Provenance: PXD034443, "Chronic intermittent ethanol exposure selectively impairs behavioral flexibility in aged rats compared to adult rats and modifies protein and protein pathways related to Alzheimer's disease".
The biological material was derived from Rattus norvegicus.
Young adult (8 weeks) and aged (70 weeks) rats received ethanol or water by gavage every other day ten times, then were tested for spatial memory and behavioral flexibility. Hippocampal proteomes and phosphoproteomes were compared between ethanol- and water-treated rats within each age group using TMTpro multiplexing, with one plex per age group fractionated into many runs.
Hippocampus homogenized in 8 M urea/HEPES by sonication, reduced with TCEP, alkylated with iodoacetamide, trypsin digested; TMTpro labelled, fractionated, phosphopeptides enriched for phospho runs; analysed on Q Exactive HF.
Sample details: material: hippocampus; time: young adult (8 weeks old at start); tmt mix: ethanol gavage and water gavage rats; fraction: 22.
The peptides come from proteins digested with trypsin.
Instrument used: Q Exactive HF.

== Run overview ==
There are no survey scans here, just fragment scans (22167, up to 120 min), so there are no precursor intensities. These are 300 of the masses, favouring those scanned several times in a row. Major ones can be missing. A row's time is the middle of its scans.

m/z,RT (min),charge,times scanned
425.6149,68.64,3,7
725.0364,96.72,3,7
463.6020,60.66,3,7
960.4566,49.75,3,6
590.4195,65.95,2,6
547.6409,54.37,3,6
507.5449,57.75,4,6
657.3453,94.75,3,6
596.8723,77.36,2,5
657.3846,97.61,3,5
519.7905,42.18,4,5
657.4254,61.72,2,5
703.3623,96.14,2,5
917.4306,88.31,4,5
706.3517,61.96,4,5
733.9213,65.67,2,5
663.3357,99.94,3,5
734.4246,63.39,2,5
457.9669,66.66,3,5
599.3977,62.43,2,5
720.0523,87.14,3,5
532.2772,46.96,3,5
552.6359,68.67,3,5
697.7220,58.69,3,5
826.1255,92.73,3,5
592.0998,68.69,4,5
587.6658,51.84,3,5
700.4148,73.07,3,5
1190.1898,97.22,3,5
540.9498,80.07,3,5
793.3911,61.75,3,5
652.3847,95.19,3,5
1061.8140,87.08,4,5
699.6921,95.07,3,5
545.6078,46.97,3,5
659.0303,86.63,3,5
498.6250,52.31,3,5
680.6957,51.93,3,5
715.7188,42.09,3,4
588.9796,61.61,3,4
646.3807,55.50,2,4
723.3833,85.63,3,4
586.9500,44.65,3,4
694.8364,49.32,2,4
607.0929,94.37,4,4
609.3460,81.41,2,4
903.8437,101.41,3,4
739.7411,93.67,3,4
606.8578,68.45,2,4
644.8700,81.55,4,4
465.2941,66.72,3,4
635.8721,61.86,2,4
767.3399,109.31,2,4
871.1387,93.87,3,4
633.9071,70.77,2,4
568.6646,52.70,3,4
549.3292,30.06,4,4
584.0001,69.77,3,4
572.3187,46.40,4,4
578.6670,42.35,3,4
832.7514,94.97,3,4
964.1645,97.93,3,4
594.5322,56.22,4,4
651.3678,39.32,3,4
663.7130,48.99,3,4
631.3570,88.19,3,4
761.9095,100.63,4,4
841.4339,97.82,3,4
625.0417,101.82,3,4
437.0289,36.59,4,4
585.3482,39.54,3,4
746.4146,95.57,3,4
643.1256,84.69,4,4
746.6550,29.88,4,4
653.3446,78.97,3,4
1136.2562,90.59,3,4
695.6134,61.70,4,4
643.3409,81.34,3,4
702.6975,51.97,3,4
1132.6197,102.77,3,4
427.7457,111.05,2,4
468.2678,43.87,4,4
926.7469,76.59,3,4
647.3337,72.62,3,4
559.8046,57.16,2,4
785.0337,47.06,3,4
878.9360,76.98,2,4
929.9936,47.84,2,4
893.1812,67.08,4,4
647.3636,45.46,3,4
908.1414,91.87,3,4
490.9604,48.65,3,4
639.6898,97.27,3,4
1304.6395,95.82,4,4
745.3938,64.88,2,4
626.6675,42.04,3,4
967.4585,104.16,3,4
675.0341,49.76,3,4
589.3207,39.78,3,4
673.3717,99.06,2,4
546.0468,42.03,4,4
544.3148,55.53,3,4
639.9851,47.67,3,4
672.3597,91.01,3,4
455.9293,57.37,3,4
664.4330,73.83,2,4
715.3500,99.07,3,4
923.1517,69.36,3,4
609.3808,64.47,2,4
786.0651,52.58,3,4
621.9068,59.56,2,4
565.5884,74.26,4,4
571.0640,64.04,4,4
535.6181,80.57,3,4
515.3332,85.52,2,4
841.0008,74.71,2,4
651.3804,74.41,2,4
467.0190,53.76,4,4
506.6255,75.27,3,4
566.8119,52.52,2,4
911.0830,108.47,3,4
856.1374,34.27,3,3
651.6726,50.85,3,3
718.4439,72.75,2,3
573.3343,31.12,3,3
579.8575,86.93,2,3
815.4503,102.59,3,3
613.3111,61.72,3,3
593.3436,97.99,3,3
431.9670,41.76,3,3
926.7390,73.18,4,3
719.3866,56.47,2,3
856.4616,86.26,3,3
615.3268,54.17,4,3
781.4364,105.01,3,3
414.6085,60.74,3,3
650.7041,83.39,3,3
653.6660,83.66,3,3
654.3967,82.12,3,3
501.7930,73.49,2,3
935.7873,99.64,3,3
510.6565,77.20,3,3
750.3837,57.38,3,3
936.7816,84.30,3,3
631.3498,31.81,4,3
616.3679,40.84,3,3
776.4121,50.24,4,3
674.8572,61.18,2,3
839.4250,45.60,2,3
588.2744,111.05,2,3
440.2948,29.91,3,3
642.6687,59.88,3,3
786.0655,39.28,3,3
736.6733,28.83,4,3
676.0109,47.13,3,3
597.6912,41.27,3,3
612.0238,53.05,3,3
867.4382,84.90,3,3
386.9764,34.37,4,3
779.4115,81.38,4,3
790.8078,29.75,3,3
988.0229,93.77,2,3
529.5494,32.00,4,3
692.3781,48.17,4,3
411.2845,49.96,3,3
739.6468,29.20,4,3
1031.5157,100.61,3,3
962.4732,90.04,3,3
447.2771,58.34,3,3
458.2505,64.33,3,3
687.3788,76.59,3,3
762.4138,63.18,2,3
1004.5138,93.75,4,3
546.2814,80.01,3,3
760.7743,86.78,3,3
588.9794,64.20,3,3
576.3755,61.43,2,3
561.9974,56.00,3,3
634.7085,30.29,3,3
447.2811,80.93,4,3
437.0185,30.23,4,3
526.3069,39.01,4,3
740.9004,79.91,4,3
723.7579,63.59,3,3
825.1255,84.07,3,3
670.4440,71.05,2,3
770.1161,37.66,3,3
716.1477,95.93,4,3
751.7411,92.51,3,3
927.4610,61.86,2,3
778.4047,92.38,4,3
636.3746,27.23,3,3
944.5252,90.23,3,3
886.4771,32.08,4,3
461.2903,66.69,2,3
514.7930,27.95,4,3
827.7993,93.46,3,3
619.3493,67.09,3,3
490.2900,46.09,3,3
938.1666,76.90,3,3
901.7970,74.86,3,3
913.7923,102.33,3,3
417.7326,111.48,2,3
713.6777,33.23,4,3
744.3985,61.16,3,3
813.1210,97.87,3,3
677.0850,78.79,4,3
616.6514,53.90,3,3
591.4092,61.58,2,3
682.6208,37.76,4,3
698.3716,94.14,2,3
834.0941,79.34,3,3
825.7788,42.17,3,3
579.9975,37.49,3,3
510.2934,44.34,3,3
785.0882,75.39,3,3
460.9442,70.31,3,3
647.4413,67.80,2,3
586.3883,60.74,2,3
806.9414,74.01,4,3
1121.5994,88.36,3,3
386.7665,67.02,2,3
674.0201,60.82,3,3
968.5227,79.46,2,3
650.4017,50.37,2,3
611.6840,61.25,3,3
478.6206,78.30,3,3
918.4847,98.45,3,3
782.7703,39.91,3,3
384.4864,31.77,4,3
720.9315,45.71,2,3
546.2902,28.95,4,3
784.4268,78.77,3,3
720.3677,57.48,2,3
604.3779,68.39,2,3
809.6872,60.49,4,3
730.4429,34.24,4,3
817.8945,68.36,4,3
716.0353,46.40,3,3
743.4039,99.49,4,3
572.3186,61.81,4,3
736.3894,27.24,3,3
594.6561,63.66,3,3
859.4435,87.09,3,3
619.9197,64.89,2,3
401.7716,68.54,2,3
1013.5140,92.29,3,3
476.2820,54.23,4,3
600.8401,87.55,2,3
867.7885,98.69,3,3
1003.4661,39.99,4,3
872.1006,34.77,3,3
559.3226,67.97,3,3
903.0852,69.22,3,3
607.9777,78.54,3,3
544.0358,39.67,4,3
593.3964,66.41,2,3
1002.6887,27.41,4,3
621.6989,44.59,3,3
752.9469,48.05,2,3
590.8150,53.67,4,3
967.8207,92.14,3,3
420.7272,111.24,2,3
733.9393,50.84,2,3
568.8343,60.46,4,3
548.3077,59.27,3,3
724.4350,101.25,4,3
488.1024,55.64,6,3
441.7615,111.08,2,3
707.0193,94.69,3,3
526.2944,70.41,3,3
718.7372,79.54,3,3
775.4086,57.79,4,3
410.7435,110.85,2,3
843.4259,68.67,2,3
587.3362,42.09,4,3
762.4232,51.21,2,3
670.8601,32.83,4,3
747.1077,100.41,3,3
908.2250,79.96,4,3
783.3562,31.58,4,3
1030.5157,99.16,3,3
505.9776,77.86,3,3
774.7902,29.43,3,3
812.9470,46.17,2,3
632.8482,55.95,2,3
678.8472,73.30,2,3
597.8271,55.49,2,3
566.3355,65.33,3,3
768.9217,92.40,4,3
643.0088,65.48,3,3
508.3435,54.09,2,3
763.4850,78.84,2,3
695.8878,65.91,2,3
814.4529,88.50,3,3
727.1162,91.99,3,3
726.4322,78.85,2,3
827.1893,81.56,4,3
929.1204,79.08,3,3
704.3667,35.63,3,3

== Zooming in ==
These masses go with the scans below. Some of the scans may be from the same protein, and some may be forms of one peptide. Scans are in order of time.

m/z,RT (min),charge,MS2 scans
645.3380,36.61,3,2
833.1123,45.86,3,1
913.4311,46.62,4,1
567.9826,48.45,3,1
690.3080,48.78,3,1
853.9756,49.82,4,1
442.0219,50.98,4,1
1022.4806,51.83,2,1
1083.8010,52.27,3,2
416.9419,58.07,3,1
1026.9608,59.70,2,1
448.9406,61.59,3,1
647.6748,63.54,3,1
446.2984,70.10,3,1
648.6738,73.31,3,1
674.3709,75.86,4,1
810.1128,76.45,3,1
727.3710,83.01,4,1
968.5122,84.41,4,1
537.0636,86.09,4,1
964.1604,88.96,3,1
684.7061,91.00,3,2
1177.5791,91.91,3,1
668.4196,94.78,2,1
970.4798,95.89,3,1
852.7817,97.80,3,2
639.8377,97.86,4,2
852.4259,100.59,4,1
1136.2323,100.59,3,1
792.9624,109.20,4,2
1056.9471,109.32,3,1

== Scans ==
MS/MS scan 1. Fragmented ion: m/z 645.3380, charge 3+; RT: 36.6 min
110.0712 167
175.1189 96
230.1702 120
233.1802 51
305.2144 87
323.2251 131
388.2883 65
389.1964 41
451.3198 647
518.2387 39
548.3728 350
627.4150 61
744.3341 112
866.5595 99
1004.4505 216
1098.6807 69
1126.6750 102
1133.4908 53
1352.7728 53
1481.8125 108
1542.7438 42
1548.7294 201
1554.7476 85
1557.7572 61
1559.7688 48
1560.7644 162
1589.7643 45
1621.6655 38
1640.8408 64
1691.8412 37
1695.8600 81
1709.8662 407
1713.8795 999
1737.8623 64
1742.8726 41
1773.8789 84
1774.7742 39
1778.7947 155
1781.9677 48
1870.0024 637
Plausible peptides:
#1 (+304.21)-K(+304.21)EPYPEEM(+15.99)MR, 0.50
#2 (+304.21)-K(+304.21)EPYPEEMM(+15.99)R, 0.40
Protein: Tight junction protein ZO-1 (Tjp1, A0A0G2K2P5)
Fragment ions (first sequence):
175.1189,y1
866.5595,b2
1126.6750,b4
1352.7728,b6
1481.8125,b7
389.1964,y3-CH4SO
518.2387,y4-CH4SO
744.3341,y6-CH4SO
1004.4505,y8-CH4SO
1133.4908,y9-CH4SO
1742.8726,b9-NH3
1098.6807,a4
305.2144,whole tag

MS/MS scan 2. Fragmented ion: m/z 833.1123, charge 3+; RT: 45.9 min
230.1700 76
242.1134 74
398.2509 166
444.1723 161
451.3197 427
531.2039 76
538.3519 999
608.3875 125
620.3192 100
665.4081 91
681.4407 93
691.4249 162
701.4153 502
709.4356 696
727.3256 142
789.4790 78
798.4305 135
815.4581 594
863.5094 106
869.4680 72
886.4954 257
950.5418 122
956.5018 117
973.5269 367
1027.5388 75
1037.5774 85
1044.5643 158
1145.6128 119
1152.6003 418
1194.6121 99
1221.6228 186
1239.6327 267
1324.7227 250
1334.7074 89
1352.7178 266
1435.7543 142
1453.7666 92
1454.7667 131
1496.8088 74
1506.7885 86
Plausible peptides:
#1 LQRPLTPGSSDSLTASANYSK(+304.21), 0.99
Protein: Triple functional domain protein (Trio, F1M0Z1)
Fragment ions:
451.3197,y1
538.3519,y2
701.4153,y3
815.4581,y4
886.4954,y5
973.5269,y6
1044.5643,y7
1145.6128,y8
398.2509,b3
608.3875,b5
709.4356,b6
863.5094,b8
950.5418,b9
1037.5774,b10
1152.6003,b11
1239.6327,b12
620.3192,b12++
1352.7178,b13
1453.7666,b14
798.4305,y4-NH3
869.4680,y5-NH3
956.5018,y6-NH3
1027.5388,y7-NH3
691.4249,b6-H2O
1221.6228,b12-H2O
1334.7074,b13-H2O
1435.7543,b14-H2O
1506.7885,b15-H2O
681.4407,a6
1324.7227,a13
242.1134,int(PGS)
444.1723,int(PGSSD)
531.2039,int(PGSSDS)
1454.7667,b14 isotope

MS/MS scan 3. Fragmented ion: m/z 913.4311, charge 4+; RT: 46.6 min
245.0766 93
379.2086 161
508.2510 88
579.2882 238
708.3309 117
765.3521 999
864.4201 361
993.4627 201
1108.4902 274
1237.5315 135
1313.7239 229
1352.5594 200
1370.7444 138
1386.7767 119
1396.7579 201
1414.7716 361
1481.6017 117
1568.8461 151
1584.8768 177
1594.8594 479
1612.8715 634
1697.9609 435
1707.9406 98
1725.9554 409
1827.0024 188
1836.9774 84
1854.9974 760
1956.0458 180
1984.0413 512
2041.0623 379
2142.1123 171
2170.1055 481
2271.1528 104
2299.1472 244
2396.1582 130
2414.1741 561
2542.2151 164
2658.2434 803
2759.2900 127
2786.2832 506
Plausible peptides:
#1 (+304.21)-RRPGASPTGETPTIEEGEEDEDEVGEAEGFR, 0.99
Protein: Anion exchange protein 2 (Slc4a2, P23347)
Fragment ions:
379.2086,y3
508.2510,y4
579.2882,y5
708.3309,y6
765.3521,y7
864.4201,y8
993.4627,y9
1108.4902,y10
1237.5315,y11
1352.5594,y12
1481.6017,y13
1313.7239,b10
1414.7716,b11
1612.8715,b13
1725.9554,b14
1854.9974,b15
1984.0413,b16
2041.0623,b17
2170.1055,b18
2299.1472,b19
2414.1741,b20
2658.2434,b22
1396.7579,b11-H2O
1594.8594,b13-H2O
1707.9406,b14-H2O
1836.9774,b15-H2O
2396.1582,b20-H2O
1386.7767,a11
1584.8768,a13
1697.9609,a14
1827.0024,a15
1956.0458,a16
2142.1123,a18
2271.1528,a19
245.0766,int(ED)

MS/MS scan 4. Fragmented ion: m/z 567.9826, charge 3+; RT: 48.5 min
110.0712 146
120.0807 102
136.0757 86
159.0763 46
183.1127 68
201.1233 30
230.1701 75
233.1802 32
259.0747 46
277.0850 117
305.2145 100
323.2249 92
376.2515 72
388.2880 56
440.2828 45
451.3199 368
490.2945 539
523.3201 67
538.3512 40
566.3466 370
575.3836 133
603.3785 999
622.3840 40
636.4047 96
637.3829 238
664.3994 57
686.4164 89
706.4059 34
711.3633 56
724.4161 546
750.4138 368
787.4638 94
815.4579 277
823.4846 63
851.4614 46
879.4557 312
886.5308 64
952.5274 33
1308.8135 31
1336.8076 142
Plausible peptides:
#1 (+304.21)-ANLM(+15.99)EVSADK(+304.21), 0.99
Protein: Lupus La protein homolog (Ssb, P38656)
Fragment ions:
451.3199,y1
566.3466,y2
637.3829,y3
724.4161,y4
823.4846,y5
952.5274,y6
376.2515,b1
490.2945,b2
603.3785,b3
750.4138,b4
879.4557,b5
706.4059,y4-H2O
686.4164,b4-CH4SO
815.4579,b5-CH4SO
575.3836,a3
851.4614,a5
159.0763,int(SA)
259.0747,int(M(+15.99)E-H2O)
277.0850,int(M(+15.99)E)
305.2145,whole tag

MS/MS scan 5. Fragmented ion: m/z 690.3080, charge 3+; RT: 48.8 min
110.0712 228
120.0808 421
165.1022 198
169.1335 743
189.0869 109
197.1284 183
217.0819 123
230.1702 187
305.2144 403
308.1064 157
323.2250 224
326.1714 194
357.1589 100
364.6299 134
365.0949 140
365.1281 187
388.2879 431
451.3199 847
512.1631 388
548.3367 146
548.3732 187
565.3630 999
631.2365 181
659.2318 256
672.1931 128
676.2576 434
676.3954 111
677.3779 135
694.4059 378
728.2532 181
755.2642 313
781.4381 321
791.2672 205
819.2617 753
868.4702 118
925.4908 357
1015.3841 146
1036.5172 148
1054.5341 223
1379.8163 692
Plausible peptides:
#1 FC(+57.02)GM(+15.99)FC(+57.02)PVEGSSENK(+304.21), 0.99
Protein: Dihydropyrimidinase-related protein 2 (Dpysl2, A0A8I6ANE0)
Fragment ions:
451.3199,y1
565.3630,y2
694.4059,y3
781.4381,y4
868.4702,y5
925.4908,y6
1054.5341,y7
308.1064,b2
365.1281,b3
512.1631,b4
659.2318,b5
819.2617,b6
1015.3841,b8
548.3367,y2-NH3
676.3954,y3-H2O
677.3779,y3-NH3
1036.5172,y7-H2O
755.2642,b6-CH4SO
631.2365,a5
791.2672,a6
169.1335,int(PV-CO)
189.0869,int(SE-CO)
197.1284,int(PV)
217.0819,int(SE)
326.1714,int(PVE)
357.1589,int(C(+57.02)PV)
365.0949,int(C(+57.02)GM(+15.99))
120.0808,F immonium
305.2144,whole tag

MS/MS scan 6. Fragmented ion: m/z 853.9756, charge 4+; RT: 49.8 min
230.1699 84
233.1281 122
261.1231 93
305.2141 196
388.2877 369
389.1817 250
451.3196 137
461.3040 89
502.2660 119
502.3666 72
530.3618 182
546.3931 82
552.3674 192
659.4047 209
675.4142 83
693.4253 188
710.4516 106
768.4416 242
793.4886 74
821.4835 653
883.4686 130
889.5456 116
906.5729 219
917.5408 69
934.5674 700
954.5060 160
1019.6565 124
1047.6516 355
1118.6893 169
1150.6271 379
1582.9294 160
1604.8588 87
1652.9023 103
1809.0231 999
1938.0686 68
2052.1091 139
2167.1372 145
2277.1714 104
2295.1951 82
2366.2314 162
Plausible peptides:
#1 K(+304.21)PYQLIAQDNEPEK(+304.21)PVADSETK(+304.21), 0.95
Protein: Excitatory amino acid transporter 1 (Slc1a3, P24942)
Fragment ions:
451.3196,y1
552.3674,y2
768.4416,y4
883.4686,y5
954.5060,y6
1150.6271,y8
1582.9294,y9
1809.0231,y11
1938.0686,y12
2052.1091,y13
2167.1372,y14
2295.1951,y15
2366.2314,y16
530.3618,b2
693.4253,b3
821.4835,b4
934.5674,b5
1047.6516,b6
1118.6893,b7
1604.8588,b11
2277.1714,y15-H2O
675.4142,b3-H2O
917.5408,b5-NH3
502.3666,a2
793.4886,a4
906.5729,a5
1019.6565,a6
233.1281,int(PY-CO)
261.1231,int(PY)
389.1817,int(PYQ)
502.2660,int(PYQL)
659.4047,int(PEK(+304.21))
305.2141,whole tag

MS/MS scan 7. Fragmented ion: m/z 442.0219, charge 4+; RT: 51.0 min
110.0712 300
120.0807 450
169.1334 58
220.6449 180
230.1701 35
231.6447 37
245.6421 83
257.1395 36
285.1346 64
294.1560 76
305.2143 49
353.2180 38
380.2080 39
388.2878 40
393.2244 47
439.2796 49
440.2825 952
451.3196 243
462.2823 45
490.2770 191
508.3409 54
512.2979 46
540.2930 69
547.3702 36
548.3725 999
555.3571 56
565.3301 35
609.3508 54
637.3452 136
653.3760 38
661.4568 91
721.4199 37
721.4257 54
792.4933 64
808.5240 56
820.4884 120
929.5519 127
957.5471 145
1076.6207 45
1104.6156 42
Plausible peptides:
#1 (+304.21)-YPVGVHFLPK(+304.21), 0.99
Protein: Adenosylhomocysteinase (Ahcy, P10760)
Fragment ions:
451.3196,y1
548.3725,y2
661.4568,y3
808.5240,y4
565.3301,b2
721.4199,b4
820.4884,b5
957.5471,b6
1104.6156,b7
609.3508,b8++
440.2825,a1
792.4933,a5
929.5519,a6
1076.6207,a7
257.1395,int(HF-CO)
285.1346,int(HF)
294.1560,int(GVH)
353.2180,int(PVGV)
393.2244,int(VGVH)
490.2770,int(PVGVH)
637.3452,int(PVGVHF)
110.0712,H immonium
120.0807,F immonium
305.2143,whole tag

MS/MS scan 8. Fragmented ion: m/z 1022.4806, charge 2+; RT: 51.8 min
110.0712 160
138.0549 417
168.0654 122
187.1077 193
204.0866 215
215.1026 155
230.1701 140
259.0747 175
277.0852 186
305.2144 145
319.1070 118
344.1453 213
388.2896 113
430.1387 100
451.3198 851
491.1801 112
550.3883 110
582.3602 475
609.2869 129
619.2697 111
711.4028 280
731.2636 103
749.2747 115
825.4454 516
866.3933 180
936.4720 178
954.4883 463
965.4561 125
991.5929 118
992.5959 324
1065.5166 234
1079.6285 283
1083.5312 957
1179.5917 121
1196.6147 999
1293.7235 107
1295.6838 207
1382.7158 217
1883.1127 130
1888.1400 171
Plausible peptides:
#1 DVEM(+15.99)GNSVIEENEMK(+304.21), 0.99
Protein: Excitatory amino acid transporter 1 (Slc1a3, P24942)
Fragment ions:
451.3198,y1
582.3602,y2
711.4028,y3
825.4454,y4
954.4883,y5
1083.5312,y6
1196.6147,y7
1295.6838,y8
1382.7158,y9
215.1026,b2
344.1453,b3
491.1801,b4
749.2747,b7
936.4720,y5-H2O
1065.5166,y6-H2O
1179.5917,y7-NH3
731.2636,b7-H2O
187.1077,a2
259.0747,int(EM(+15.99)-H2O)
277.0852,int(EM(+15.99))
319.1070,int(M(+15.99)GN)
305.2144,whole tag

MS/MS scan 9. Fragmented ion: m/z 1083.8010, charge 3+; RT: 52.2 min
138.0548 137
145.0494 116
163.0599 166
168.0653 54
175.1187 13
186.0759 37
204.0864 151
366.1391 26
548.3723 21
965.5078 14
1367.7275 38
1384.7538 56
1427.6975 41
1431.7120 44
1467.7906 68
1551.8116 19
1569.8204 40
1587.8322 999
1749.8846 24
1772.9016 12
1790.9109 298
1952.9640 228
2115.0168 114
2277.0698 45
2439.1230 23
Plausible peptides: no reliable match

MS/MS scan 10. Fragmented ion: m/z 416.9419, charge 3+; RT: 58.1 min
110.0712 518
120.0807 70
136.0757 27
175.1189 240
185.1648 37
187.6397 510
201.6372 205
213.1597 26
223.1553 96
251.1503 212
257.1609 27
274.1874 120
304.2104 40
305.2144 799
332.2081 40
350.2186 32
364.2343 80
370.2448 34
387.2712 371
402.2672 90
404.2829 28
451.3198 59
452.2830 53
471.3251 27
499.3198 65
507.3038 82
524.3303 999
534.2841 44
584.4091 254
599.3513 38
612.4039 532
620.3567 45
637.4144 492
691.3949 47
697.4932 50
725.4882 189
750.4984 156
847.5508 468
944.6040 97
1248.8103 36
Plausible peptides: unassigned

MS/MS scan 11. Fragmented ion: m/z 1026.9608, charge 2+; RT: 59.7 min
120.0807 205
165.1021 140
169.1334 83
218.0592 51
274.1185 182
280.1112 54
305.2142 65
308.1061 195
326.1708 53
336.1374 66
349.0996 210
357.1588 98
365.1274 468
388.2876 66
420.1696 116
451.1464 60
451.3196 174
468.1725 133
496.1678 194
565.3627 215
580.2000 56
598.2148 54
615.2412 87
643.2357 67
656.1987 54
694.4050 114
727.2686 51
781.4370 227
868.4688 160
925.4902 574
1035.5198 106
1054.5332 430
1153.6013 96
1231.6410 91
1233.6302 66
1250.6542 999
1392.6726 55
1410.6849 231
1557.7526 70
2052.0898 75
Against scan 5, the neutral mass is about 16.00 Da lighter. Recurring here: that scan's b3, y1, y2, y3, y4, y5, y6 and y7. Shifted by that mass: that scan's b4 to 496.1678, b5 to 643.2357.
Plausible peptides:
#1 FC(+57.02)GMFC(+57.02)PVEGSSENK(+304.21), 0.99
Protein: Dihydropyrimidinase-related protein 2 (Dpysl2, A0A8I6ANE0)
Fragment ions:
451.3196,y1
565.3627,y2
694.4050,y3
781.4370,y4
868.4688,y5
925.4902,y6
1054.5332,y7
1153.6013,y8
1250.6542,y9
1410.6849,y10
1557.7526,y11
308.1061,b2
365.1274,b3
496.1678,b4
643.2357,b5
1233.6302,y9-NH3
1392.6726,y10-H2O
280.1112,a2
468.1725,a4
615.2412,a5
218.0592,int(C(+57.02)G)
326.1708,int(PVE)
336.1374,int(GMF)
349.0996,int(C(+57.02)GM)
357.1588,int(C(+57.02)PV)
120.0807,F immonium
305.2142,whole tag

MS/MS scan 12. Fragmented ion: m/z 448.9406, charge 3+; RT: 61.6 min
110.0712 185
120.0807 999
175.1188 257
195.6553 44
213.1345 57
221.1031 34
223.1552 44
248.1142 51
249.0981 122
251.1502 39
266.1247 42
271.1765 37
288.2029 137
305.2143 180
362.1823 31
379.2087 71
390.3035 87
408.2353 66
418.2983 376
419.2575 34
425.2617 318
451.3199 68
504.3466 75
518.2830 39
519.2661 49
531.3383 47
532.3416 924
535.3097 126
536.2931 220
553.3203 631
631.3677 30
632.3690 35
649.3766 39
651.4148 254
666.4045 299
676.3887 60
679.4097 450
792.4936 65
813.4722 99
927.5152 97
Plausible peptides:
#1 (+304.21)-LNFLQHIR, 0.90
#2 (+304.21)-LNFLQHLR, 0.10
Protein: Vacuolar protein sorting 13 homolog D (Vps13d, A0A8I6GHP9)
Fragment ions (first sequence):
175.1188,y1
288.2029,y2
425.2617,y3
213.1345,y3++
553.3203,y4
666.4045,y5
813.4722,y6
927.5152,y7
418.2983,b1
532.3416,b2
679.4097,b3
792.4936,b4
271.1765,y2-NH3
408.2353,y3-NH3
535.3097,y4-H2O
536.2931,y4-NH3
649.3766,y5-NH3
390.3035,a1
504.3466,a2
651.4148,a3
223.1552,int(HI-CO)
251.1502,int(HI)
266.1247,int(QH)
379.2087,int(LQH)
110.0712,H immonium
120.0807,F immonium
305.2143,whole tag

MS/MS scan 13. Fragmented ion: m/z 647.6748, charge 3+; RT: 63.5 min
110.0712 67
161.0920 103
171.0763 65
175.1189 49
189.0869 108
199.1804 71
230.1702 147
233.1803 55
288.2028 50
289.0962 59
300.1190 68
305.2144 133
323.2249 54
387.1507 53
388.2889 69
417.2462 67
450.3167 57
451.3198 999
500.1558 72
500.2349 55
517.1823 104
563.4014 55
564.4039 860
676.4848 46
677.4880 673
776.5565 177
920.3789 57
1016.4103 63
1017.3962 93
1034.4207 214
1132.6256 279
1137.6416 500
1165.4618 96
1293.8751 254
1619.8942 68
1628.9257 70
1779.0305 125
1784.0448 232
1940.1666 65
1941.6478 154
Plausible peptides:
#1 TSESLC(+57.02)QNNMVILK(+304.21), 0.99
Protein: Exportin-1 (Xpo1, Q80U96)
Fragment ions:
451.3198,y1
564.4039,y2
677.4880,y3
776.5565,y4
189.0869,b2
920.3789,b8
1034.4207,b9
1165.4618,b10
171.0763,b2-H2O
300.1190,b3-H2O
387.1507,b4-H2O
500.2349,b5-H2O
1016.4103,b9-H2O
1017.3962,b9-NH3
161.0920,a2
289.0962,int(C(+57.02)Q)
517.1823,int(C(+57.02)QNN)
305.2144,whole tag

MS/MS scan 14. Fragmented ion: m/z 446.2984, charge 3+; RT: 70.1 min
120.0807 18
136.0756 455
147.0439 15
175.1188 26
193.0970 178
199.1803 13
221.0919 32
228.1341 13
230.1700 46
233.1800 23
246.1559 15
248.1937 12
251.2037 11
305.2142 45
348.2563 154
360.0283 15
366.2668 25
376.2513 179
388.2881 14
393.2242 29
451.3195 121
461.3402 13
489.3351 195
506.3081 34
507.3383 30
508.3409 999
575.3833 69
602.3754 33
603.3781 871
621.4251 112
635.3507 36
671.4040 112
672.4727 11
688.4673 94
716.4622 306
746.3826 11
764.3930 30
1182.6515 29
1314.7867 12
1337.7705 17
Plausible peptides:
#1 (+304.21)-ALNLIGK(+304.21), 0.99
Protein: A-kinase anchor protein 1, mitochondrial (Akap1, O88884)
Fragment ions:
451.3195,y1
508.3409,y2
621.4251,y3
376.2513,b1
489.3351,b2
603.3781,b3
716.4622,b4
348.2563,a1
461.3402,a2
575.3833,a3
688.4673,a4
228.1341,int(LN)
305.2142,whole tag

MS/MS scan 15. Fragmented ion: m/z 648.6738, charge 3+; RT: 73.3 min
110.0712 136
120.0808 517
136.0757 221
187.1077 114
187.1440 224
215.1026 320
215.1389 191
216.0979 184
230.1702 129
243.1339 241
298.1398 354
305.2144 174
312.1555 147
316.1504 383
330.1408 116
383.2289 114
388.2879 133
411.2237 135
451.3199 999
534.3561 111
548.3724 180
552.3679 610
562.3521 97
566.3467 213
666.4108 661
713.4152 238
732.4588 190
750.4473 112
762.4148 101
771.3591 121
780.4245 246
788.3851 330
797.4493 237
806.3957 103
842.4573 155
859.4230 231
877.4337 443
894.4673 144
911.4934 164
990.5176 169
Plausible peptides:
#1 VDTILEFSQNMNTK(+304.21), 0.99
Protein: Exportin-1 (Xpo1, Q80U96)
Fragment ions:
451.3199,y1
552.3679,y2
666.4108,y3
797.4493,y4
911.4934,y5
215.1026,b2
316.1504,b3
534.3561,y2-H2O
780.4245,y4-NH3
894.4673,y5-NH3
298.1398,b3-H2O
411.2237,b4-H2O
187.1077,a2
187.1440,int(TI-CO)
215.1389,int(TI)
216.0979,int(SQ)
243.1339,int(LE)
330.1408,int(SQN)
120.0808,F immonium
305.2144,whole tag

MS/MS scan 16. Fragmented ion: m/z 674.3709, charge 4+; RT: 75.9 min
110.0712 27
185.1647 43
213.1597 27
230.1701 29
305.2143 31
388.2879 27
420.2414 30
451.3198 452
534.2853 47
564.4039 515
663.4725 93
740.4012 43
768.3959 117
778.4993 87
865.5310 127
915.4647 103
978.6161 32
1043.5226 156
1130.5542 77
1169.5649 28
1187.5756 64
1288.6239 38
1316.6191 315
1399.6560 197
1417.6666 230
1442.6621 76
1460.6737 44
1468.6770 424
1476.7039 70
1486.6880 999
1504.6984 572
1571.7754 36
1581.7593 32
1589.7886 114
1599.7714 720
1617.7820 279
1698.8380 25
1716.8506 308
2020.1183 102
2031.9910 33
Plausible peptides:
#1 (+304.21)-DNPHFQSGETSIVISDVLK(+304.21), 0.99
Protein: Tight junction protein ZO-1 (Tjp1, A0A0G2K2P5)
Fragment ions:
451.3198,y1
564.4039,y2
663.4725,y3
778.4993,y4
865.5310,y5
978.6161,y6
420.2414,b1
534.2853,b2
768.3959,b4
915.4647,b5
1043.5226,b6
1130.5542,b7
1187.5756,b8
1316.6191,b9
1417.6666,b10
1504.6984,b11
1617.7820,b12
1716.8506,b13
2031.9910,b16
1169.5649,b8-H2O
1399.6560,b10-H2O
1486.6880,b11-H2O
1599.7714,b12-H2O
1698.8380,b13-H2O
740.4012,a4
1288.6239,a9
1476.7039,a11
1589.7886,a12
185.1647,int(IV-CO)
213.1597,int(IV)
110.0712,H immonium
305.2143,whole tag

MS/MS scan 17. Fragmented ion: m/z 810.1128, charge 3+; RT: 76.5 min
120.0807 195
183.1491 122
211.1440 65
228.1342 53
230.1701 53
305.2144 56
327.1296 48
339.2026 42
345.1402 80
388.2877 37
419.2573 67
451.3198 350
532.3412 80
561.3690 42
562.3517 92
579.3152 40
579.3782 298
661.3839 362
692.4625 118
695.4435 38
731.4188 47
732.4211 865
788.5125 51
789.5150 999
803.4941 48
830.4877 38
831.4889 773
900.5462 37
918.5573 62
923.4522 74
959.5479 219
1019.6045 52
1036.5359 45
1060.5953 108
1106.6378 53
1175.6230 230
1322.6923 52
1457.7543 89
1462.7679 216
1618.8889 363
Plausible peptides:
#1 (+304.21)-NLEAVQTDFSTEPLQK(+304.21), 0.99
Protein: Guanine nucleotide-exchange factor SEC12 (Preb, Q9WTV0)
Fragment ions:
451.3198,y1
579.3782,y2
692.4625,y3
789.5150,y4
918.5573,y5
1019.6045,y6
1106.6378,y7
419.2573,b1
532.3412,b2
661.3839,b3
732.4211,b4
831.4889,b5
959.5479,b6
1060.5953,b7
1175.6230,b8
1322.6923,b9
561.3690,y2-H2O
562.3517,y2-NH3
900.5462,y5-H2O
803.4941,a5
183.1491,int(PL-CO)
211.1440,int(PL)
228.1342,int(VQ)
327.1296,int(QTD-H2O)
339.2026,int(PLQ)
345.1402,int(QTD)
120.0807,F immonium
305.2144,whole tag

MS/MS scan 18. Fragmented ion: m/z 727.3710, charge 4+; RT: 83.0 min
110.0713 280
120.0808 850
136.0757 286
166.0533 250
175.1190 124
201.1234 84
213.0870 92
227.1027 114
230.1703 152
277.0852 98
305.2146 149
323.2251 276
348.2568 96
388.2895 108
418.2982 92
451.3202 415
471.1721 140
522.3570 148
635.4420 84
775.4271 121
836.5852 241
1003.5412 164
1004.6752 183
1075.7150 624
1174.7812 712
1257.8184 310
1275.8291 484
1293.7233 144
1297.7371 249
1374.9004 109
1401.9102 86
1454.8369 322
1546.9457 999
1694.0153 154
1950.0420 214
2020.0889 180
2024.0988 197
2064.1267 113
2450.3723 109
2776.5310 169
Plausible peptides:
#1 (+304.21)-VK(+304.21)PAAVTVGDFPEEDYGLDEM(+15.99), 0.90
Protein: Tubulin-folding cofactor B (Tbcb, Q1RP74)
Fragment ions:
166.0533,y1
836.5852,b2
1004.6752,b4
1075.7150,b5
1174.7812,b6
1275.8291,b7
1374.9004,b8
1546.9457,b10
1694.0153,b11
277.0852,y2-H2O
1257.8184,b7-H2O
201.1234,int(VT)
227.1027,int(PE)
471.1721,int(PEED)
120.0808,F immonium
136.0757,Y immonium
305.2146,whole tag

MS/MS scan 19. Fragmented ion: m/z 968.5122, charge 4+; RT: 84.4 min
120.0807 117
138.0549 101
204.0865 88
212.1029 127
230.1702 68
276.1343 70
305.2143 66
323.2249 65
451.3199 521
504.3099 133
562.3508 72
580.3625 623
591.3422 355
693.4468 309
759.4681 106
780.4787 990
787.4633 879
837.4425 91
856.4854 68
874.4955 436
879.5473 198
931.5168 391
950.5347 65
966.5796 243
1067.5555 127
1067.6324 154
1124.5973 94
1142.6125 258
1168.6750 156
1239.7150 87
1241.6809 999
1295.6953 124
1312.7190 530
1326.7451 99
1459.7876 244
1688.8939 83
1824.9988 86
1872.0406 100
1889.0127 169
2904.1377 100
Plausible peptides:
#1 (+304.21)-AQSPVSGPNVAFQTDVATLNDQSATTSVSLEK(+304.21), 0.99
Protein: Vacuolar protein sorting 13 homolog D (Vps13d, A0A8I6GHP9)
Fragment ions:
451.3199,y1
580.3625,y2
693.4468,y3
780.4787,y4
879.5473,y5
966.5796,y6
1067.6324,y7
1168.6750,y8
1239.7150,y9
1326.7451,y10
504.3099,b2
591.3422,b3
787.4633,b5
874.4955,b6
931.5168,b7
1142.6125,b9
1241.6809,b10
1312.7190,b11
1459.7876,b12
1688.8939,b14
562.3508,y2-H2O
856.4854,b6-H2O
1124.5973,b9-H2O
1295.6953,b11-NH3
759.4681,a5
212.1029,int(PN)
276.1343,int(FQ)
120.0807,F immonium
305.2143,whole tag

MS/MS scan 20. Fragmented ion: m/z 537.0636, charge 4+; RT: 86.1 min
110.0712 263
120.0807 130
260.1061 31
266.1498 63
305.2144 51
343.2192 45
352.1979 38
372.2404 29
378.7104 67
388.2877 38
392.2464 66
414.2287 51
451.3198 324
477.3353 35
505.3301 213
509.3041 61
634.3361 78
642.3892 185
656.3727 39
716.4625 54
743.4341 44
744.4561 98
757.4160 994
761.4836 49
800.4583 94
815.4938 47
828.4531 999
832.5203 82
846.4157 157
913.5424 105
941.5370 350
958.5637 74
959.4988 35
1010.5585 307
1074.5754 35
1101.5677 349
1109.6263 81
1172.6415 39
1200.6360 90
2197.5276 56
Plausible peptides:
#1 (+304.21)-SLHDALC(+57.02)VLAQT(-18.01)VK(+304.21), 0.85
Protein: T-complex protein 1 subunit beta (Cct2, Q5XIM9)
Fragment ions:
451.3198,y1
761.4836,y4
832.5203,y5
392.2464,b1
505.3301,b2
642.3892,b3
757.4160,b4
828.4531,b5
941.5370,b6
1101.5677,b7
1200.6360,b8
744.4561,y4-NH3
372.2404,y4-H2O++
815.4938,y5-NH3
477.3353,a2
800.4583,a5
913.5424,a6
1172.6415,a8
260.1061,int(C(+57.02)V)
110.0712,H immonium
305.2144,whole tag

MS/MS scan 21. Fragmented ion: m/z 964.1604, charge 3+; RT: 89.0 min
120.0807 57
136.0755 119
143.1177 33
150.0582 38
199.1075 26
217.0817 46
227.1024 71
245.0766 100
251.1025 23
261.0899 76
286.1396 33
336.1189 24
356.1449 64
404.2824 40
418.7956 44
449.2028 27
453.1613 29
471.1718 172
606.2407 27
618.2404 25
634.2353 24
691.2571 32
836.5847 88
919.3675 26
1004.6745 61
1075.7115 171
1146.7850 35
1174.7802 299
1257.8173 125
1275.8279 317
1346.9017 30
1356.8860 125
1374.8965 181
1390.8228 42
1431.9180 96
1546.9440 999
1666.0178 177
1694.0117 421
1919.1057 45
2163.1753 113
Relative to scan 18, this peptide measures about 16.00 Da lighter. The peaks in common include that scan's b2, b4, b5, b6, b7, b8, b10 and b11. Shifted by that mass: scan 18's y1 to 150.0582.
Plausible peptides:
#1 (+304.21)-VK(+304.21)PAAVTVGDFPEEDYGLDEM, 0.99
Protein: Tubulin-folding cofactor B (Tbcb, Q1RP74)
Fragment ions:
150.0582,y1
404.2824,b1
836.5847,b2
418.7956,b2++
1004.6745,b4
1075.7115,b5
1174.7802,b6
1275.8279,b7
1374.8965,b8
1431.9180,b9
1546.9440,b10
1694.0117,b11
261.0899,y2-H2O
1257.8173,b7-H2O
1356.8860,b8-H2O
1146.7850,a6
1346.9017,a8
1666.0178,a11
199.1075,int(PE-CO)
217.0817,int(ED-CO)
227.1024,int(PE)
245.0766,int(ED)
286.1396,int(GLD)
336.1189,int(DYG)
356.1449,int(PEE)
449.2028,int(DYGL)
471.1718,int(PEED)
634.2353,int(PEEDY)
691.2571,int(PEEDYG)
120.0807,F immonium
136.0755,Y immonium

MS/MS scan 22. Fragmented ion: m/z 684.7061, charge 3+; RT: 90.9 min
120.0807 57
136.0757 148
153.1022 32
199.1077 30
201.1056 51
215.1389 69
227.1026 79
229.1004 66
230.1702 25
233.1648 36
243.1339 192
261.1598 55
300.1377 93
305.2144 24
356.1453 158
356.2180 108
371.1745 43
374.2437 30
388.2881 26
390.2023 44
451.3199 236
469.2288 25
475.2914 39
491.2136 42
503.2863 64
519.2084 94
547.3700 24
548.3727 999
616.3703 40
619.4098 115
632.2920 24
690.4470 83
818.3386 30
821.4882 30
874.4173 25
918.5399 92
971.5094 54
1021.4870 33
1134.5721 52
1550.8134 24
Plausible peptides:
#1 LELFLPEEYPMAAPK(+304.21), 0.99
Protein: Ubiquitin-conjugating enzyme E2 N (Ube2n, Q9EQX9)
Fragment ions:
451.3199,y1
548.3727,y2
619.4098,y3
690.4470,y4
821.4882,y5
918.5399,y6
243.1339,b2
356.2180,b3
503.2863,b4
616.3703,b5
971.5094,b8
1134.5721,b9
215.1389,a2
475.2914,a4
199.1077,int(PE-CO)
201.1056,int(PM-CO)
227.1026,int(PE)
229.1004,int(PM)
233.1648,int(LF-CO)
261.1598,int(LF)
300.1377,int(PMA)
356.1453,int(PEE)
371.1745,int(PMAA)
374.2437,int(LFL)
390.2023,int(ELF)
469.2288,int(LPEE)
519.2084,int(PEEY)
120.0807,F immonium
136.0757,Y immonium
305.2144,whole tag

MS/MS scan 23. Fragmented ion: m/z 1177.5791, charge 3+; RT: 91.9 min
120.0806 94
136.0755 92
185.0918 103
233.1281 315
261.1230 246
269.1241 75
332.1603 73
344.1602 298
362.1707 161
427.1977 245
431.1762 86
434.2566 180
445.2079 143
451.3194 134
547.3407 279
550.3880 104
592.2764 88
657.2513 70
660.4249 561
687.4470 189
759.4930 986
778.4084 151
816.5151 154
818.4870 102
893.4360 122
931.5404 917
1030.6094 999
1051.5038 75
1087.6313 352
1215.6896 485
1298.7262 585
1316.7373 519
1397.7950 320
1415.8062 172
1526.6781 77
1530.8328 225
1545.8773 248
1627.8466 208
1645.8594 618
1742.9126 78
Plausible peptides:
#1 (+304.21)-AC(+57.02)IEN(+0.98)GTSC(+57.02)IDIC(+57.02)GEPQFLELMHVK(+304.21), 0.90
Protein: Saccharopine dehydrogenase-like oxidoreductase (Sccpdh, Q6AY30)
Fragment ions:
451.3194,y1
550.3880,y2
687.4470,y3
818.4870,y4
1545.8773,y10
778.4084,b4
893.4360,b5
1051.5038,b7
1526.6781,b11
120.0806,F immonium

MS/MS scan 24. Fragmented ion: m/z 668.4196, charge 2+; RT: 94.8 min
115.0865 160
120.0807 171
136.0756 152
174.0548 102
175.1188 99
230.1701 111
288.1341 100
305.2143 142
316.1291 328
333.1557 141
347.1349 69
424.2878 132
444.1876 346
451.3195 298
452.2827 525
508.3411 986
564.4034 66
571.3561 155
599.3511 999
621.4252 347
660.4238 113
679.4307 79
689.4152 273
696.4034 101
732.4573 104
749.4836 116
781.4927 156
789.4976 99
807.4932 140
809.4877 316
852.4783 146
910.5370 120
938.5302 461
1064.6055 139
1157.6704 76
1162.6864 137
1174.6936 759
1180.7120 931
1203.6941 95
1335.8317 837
Plausible peptides:
#1 (+304.21)-LELFLQLR, 0.85
Protein: Triple functional domain protein (Trio, F1M0Z1)
Fragment ions:
175.1188,y1
789.4976,y6
660.4238,b3
807.4932,b4
1335.8317,precursor
120.0807,F immonium
305.2143,whole tag

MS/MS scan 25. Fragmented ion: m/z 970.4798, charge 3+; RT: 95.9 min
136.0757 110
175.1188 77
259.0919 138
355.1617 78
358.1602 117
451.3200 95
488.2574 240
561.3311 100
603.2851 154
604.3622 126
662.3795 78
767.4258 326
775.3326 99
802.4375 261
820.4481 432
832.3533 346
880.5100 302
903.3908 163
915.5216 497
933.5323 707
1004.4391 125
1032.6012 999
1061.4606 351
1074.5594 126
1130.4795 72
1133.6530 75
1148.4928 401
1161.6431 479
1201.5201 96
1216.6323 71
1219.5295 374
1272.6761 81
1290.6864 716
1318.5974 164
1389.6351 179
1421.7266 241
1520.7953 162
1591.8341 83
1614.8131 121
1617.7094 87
Plausible peptides:
#1 (+304.21)-GAQTGTLVEEMVAVASGTAGGDDGGAAGR, 0.99
Protein: Anion exchange protein 2 (Slc4a2, P23347)
Fragment ions:
175.1188,y1
488.2574,y6
603.2851,y7
775.3326,y9
832.3533,y10
903.3908,y11
1004.4391,y12
1061.4606,y13
1148.4928,y14
1219.5295,y15
1318.5974,y16
1389.6351,y17
561.3311,b3
662.3795,b4
820.4481,b6
933.5323,b7
1032.6012,b8
1161.6431,b9
1290.6864,b10
1421.7266,b11
1520.7953,b12
1591.8341,b13
1130.4795,y14-H2O
1201.5201,y15-H2O
802.4375,b6-H2O
915.5216,b7-H2O
1272.6761,b10-H2O
1133.6530,a9
259.0919,int(EE)
358.1602,int(VEE)

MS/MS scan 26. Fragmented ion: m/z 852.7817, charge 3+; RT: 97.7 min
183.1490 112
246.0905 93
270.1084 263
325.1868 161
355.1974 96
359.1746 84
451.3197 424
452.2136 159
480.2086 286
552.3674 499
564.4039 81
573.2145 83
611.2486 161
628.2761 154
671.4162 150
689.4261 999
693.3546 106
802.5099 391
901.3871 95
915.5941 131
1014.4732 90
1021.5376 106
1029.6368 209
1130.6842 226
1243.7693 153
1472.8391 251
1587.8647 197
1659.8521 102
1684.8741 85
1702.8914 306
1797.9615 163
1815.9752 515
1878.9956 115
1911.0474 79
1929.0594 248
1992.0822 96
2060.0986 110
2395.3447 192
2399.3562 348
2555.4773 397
Plausible peptides:
#1 DGPLNMILDDGGDLTNLIHTK(+304.21), 0.99
Protein: Adenosylhomocysteinase (Ahcy, P10760)
Fragment ions:
451.3197,y1
552.3674,y2
689.4261,y3
802.5099,y4
915.5941,y5
1029.6368,y6
1130.6842,y7
1243.7693,y8
1472.8391,y11
1587.8647,y12
1702.8914,y13
1815.9752,y14
1929.0594,y15
2060.0986,y16
270.1084,b3
628.2761,b6
671.4162,y3-H2O
1684.8741,y13-H2O
1797.9615,y14-H2O
1911.0474,y15-H2O
480.2086,b5-NH3
611.2486,b6-NH3
246.0905,int(NM)
325.1868,int(PLN)
359.1746,int(LNM)

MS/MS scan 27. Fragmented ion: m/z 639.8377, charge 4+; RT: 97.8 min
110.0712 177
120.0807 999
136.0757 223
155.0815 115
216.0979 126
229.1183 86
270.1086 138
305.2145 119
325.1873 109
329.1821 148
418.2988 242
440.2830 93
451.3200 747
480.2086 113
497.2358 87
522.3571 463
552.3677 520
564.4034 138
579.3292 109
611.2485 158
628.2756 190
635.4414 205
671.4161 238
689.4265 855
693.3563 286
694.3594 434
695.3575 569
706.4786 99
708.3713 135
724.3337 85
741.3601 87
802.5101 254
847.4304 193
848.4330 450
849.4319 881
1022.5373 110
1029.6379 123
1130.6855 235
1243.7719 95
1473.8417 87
The same neutral mass as scan 26, at another charge and at about the same time. The peaks in common include that scan's b6, y1, y2, y3, y4, y6, y7 and y8.
Plausible peptides:
#1 DGPLNMILDDGGDLTNLIHTK(+304.21), 0.99
Protein: Adenosylhomocysteinase (Ahcy, P10760)
Fragment ions:
451.3200,y1
552.3677,y2
689.4265,y3
802.5101,y4
1029.6379,y6
1130.6855,y7
1243.7719,y8
270.1086,b3
497.2358,b5
628.2756,b6
741.3601,b7
671.4161,y3-H2O
480.2086,b5-NH3
611.2485,b6-NH3
724.3337,b7-NH3
325.1873,int(PLN)
329.1821,int(LTN)
110.0712,H immonium
305.2145,whole tag

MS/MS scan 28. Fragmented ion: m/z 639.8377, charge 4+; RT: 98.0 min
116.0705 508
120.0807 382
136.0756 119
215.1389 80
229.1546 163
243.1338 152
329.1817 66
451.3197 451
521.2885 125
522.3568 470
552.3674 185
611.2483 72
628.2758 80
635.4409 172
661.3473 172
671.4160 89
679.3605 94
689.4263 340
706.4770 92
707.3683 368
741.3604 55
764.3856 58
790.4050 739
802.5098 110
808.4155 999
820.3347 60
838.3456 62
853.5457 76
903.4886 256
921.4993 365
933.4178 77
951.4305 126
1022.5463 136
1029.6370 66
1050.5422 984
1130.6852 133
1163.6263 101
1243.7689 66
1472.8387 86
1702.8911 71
The same precursor as scan 27 and at about the same time. Recurring here: scan 27's b7, y1, y2, y3, y4, y6, y7 and y8.
Plausible peptides:
#1 DGPLNMILDDGGDLTNLIHTK(+304.21), 0.99
Protein: Adenosylhomocysteinase (Ahcy, P10760)
Fragment ions:
451.3197,y1
552.3674,y2
689.4263,y3
802.5098,y4
1029.6370,y6
1130.6852,y7
1243.7689,y8
1472.8387,y11
1702.8911,y13
628.2758,b6
741.3604,b7
671.4160,y3-H2O
611.2483,b6-NH3
329.1817,int(LTN)

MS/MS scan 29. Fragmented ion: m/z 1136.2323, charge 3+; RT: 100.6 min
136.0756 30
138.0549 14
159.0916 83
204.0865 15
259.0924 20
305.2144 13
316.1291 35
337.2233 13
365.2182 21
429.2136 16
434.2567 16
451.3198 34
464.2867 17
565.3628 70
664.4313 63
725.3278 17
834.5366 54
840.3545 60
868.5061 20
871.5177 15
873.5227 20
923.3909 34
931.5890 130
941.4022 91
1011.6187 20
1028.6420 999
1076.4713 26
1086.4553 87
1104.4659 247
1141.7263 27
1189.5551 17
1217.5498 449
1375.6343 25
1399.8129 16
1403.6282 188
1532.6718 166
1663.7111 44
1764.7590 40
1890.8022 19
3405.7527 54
Plausible peptides:
#1 (+304.21)-EC(+57.02)MDTYLWEMTSGVEEIPPGIVNK(+304.21), 0.99
Protein: Triple functional domain protein (Trio, F1M0Z1)
Fragment ions:
451.3198,y1
565.3628,y2
664.4313,y3
834.5366,y5
931.5890,y6
1028.6420,y7
1141.7263,y8
1399.8129,y10
434.2567,b1
725.3278,b3
840.3545,b4
941.4022,b5
1104.4659,b6
1217.5498,b7
1403.6282,b8
1532.6718,b9
1663.7111,b10
1764.7590,b11
1011.6187,y7-NH3
923.3909,b5-H2O
1086.4553,b6-H2O
1890.8022,b13-H2O
1076.4713,a6
1189.5551,a7
1375.6343,a8
259.0924,int(EE)
316.1291,int(WE)
365.2182,int(IPPG)
429.2136,int(LWE)
464.2867,int(PPGIV)
136.0756,Y immonium
159.0916,W immonium
305.2144,whole tag

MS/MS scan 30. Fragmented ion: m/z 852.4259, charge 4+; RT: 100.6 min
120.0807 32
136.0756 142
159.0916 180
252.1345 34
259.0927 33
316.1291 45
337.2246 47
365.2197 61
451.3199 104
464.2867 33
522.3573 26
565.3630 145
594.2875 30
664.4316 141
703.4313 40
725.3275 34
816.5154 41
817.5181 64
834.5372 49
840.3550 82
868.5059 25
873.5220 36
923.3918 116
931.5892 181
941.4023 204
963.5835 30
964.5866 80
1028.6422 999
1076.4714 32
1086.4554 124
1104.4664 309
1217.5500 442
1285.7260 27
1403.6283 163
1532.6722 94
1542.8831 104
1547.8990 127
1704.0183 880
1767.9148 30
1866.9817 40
Same neutral mass as scan 29, in a different charge state and at about the same time. Shared peaks include scan 29's b8, b9, y1, y2, y3, y5, y6 and y7.
Plausible peptides:
#1 (+304.21)-EC(+57.02)MDTYLWEMTSGVEEIPPGIVNK(+304.21), 0.99
Protein: Triple functional domain protein (Trio, F1M0Z1)
Fragment ions:
451.3199,y1
565.3630,y2
664.4316,y3
834.5372,y5
931.5892,y6
1028.6422,y7
594.2875,b2
725.3275,b3
840.3550,b4
941.4023,b5
1104.4664,b6
1217.5500,b7
1403.6283,b8
1532.6722,b9
817.5181,y5-NH3
923.3918,b5-H2O
1086.4554,b6-H2O
1076.4714,a6
252.1345,int(PPG)
259.0927,int(EE)
316.1291,int(WE)
365.2197,int(IPPG)
464.2867,int(PPGIV)
136.0756,Y immonium
159.0916,W immonium

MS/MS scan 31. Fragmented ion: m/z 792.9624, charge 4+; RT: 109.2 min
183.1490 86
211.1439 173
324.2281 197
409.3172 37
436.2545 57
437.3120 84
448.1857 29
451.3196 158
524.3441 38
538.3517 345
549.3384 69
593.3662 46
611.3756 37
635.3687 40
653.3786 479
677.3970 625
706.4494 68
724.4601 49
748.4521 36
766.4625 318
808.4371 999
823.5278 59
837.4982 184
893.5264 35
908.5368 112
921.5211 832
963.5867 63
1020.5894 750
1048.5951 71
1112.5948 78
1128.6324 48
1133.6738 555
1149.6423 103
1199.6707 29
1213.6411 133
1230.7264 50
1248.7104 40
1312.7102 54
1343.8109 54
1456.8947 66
Plausible peptides:
#1 (+304.21)-MLQMLVLPLIISSLVTGM(+15.99)AALDSK(+304.21), 0.99
Protein: Excitatory amino acid transporter 1 (Slc1a3, P24942)
Fragment ions:
451.3196,y1
538.3517,y2
653.3786,y3
766.4625,y4
837.4982,y5
908.5368,y6
1112.5948,y8
1213.6411,y9
1312.7102,y10
436.2545,b1
549.3384,b2
677.3970,b3
808.4371,b4
921.5211,b5
1020.5894,b6
1133.6738,b7
1230.7264,b8
1343.8109,b9
1456.8947,b10
635.3687,y3-H2O
748.4521,y4-H2O
1048.5951,y8-CH4SO
1149.6423,y9-CH4SO
1248.7104,y10-CH4SO
893.5264,a5
183.1490,int(LP-CO)
211.1439,int(LP)
324.2281,int(LPL)
437.3120,int(LPLI)
524.3441,int(PLIIS)
611.3756,int(PLIISS)

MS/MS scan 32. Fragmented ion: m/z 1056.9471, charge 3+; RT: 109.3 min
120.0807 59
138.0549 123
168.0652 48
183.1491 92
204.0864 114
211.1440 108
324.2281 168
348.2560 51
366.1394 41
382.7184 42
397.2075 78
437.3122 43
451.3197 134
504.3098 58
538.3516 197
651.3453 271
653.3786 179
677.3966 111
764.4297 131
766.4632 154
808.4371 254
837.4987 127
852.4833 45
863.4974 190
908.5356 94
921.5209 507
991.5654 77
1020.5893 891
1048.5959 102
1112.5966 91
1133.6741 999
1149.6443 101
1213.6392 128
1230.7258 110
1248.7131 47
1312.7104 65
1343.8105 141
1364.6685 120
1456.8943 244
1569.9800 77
Same neutral mass as scan 31, in a different charge state and at about the same time. Shared peaks include scan 31's y2, y3, y4, y5, y6, y8, y9 and y10.
Plausible peptides:
#1 (+304.21)-MLQMLVLPLIISSLVTGM(+15.99)AALDSK(+304.21), 0.99
Protein: Excitatory amino acid transporter 1 (Slc1a3, P24942)
Fragment ions:
451.3197,y1
538.3516,y2
653.3786,y3
766.4632,y4
837.4987,y5
908.5356,y6
1112.5966,y8
1213.6392,y9
1312.7104,y10
677.3966,b3
808.4371,b4
921.5209,b5
1020.5893,b6
1133.6741,b7
1230.7258,b8
1343.8105,b9
1456.8943,b10
1569.9800,b11
1048.5959,y8-CH4SO
1149.6443,y9-CH4SO
1248.7131,y10-CH4SO
183.1491,int(LP-CO)
211.1440,int(LP)
324.2281,int(LPL)
437.3122,int(LPLI)

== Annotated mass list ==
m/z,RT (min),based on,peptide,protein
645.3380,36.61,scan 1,(+304.21)-K(+304.21)EPYPEEM(+15.99)MR (site uncertain),Tjp1
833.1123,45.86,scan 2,LQRPLTPGSSDSLTASANYSK(+304.21),Trio
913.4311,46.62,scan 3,(+304.21)-RRPGASPTGETPTIEEGEEDEDEVGEAEGFR,Slc4a2
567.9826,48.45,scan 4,(+304.21)-ANLM(+15.99)EVSADK(+304.21),Ssb
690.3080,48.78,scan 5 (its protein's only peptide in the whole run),FC(+57.02)GM(+15.99)FC(+57.02)PVEGSSENK(+304.21),Dpysl2 (rests on one peptide)
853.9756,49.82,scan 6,K(+304.21)PYQLIAQDNEPEK(+304.21)PVADSETK(+304.21),Slc1a3
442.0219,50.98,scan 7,(+304.21)-YPVGVHFLPK(+304.21),Ahcy
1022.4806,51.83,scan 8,DVEM(+15.99)GNSVIEENEMK(+304.21),Slc1a3
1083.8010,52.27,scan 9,unknown,-
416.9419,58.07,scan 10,unknown,-
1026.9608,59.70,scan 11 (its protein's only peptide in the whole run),FC(+57.02)GMFC(+57.02)PVEGSSENK(+304.21),Dpysl2 (rests on one peptide)
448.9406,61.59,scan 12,(+304.21)-LNFLQHIR,Vps13d
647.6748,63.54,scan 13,TSESLC(+57.02)QNNMVILK(+304.21),Xpo1
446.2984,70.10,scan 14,(+304.21)-ALNLIGK(+304.21),Akap1
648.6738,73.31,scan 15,VDTILEFSQNMNTK(+304.21),Xpo1
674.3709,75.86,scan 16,(+304.21)-DNPHFQSGETSIVISDVLK(+304.21),Tjp1
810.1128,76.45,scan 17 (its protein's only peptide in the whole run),(+304.21)-NLEAVQTDFSTEPLQK(+304.21),Preb (rests on one peptide)
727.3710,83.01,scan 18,(+304.21)-VK(+304.21)PAAVTVGDFPEEDYGLDEM(+15.99),Tbcb
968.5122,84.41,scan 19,(+304.21)-AQSPVSGPNVAFQTDVATLNDQSATTSVSLEK(+304.21),Vps13d
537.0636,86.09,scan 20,(+304.21)-SLHDALC(+57.02)VLAQT(-18.01)VK(+304.21),Cct2
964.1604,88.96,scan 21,(+304.21)-VK(+304.21)PAAVTVGDFPEEDYGLDEM,Tbcb
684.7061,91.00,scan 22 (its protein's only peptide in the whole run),LELFLPEEYPMAAPK(+304.21),Ube2n (rests on one peptide)
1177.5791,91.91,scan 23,(+304.21)-AC(+57.02)IEN(+0.98)GTSC(+57.02)IDIC(+57.02)GEPQFLELMHVK(+304.21),Sccpdh
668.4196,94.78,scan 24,(+304.21)-LELFLQLR,Trio
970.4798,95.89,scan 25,(+304.21)-GAQTGTLVEEMVAVASGTAGGDDGGAAGR,Slc4a2
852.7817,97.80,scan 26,DGPLNMILDDGGDLTNLIHTK(+304.21),Ahcy
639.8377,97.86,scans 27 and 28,DGPLNMILDDGGDLTNLIHTK(+304.21),Ahcy
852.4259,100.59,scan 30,(+304.21)-EC(+57.02)MDTYLWEMTSGVEEIPPGIVNK(+304.21),Trio
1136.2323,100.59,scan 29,(+304.21)-EC(+57.02)MDTYLWEMTSGVEEIPPGIVNK(+304.21),Trio
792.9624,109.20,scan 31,(+304.21)-MLQMLVLPLIISSLVTGM(+15.99)AALDSK(+304.21),Slc1a3
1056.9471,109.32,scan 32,(+304.21)-MLQMLVLPLIISSLVTGM(+15.99)AALDSK(+304.21),Slc1a3

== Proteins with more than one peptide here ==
- Scans 1 and 16: 2 peptides of Tight junction protein ZO-1 (Tjp1, A0A0G2K2P5). These scans cover residues 43-61 and 1005-1014 of its 1765 residues.
- Scans 2, 24, 29 and 30: 3 peptides of Triple functional domain protein (Trio, F1M0Z1). These scans cover residues 512-532, 782-789 and 1313-1336 of its 3100 residues.
- Scans 3 and 25: 2 peptides of Anion exchange protein 2 (Slc4a2, P23347). These scans cover residues 108-138 and 190-218 of its 1234 residues.
- Scans 6, 8, 31 and 32: 3 peptides of Excitatory amino acid transporter 1 (Slc1a3, P24942). These scans cover residues 91-114 and 506-542 of its 543 residues.
- Scans 7, 26, 27 and 28: 2 peptides of Adenosylhomocysteinase (Ahcy, P10760). These scans cover residues 122-142 and 379-388 of its 432 residues.
- Scans 12 and 19: 2 peptides of Vacuolar protein sorting 13 homolog D (Vps13d, A0A8I6GHP9). These scans cover residues 1041-1072 and 2735-2742 of its 4390 residues.
- Scans 13 and 15: 2 peptides of Exportin-1 (Xpo1, Q80U96). These scans cover residues 63-76 and 159-172 of its 1071 residues.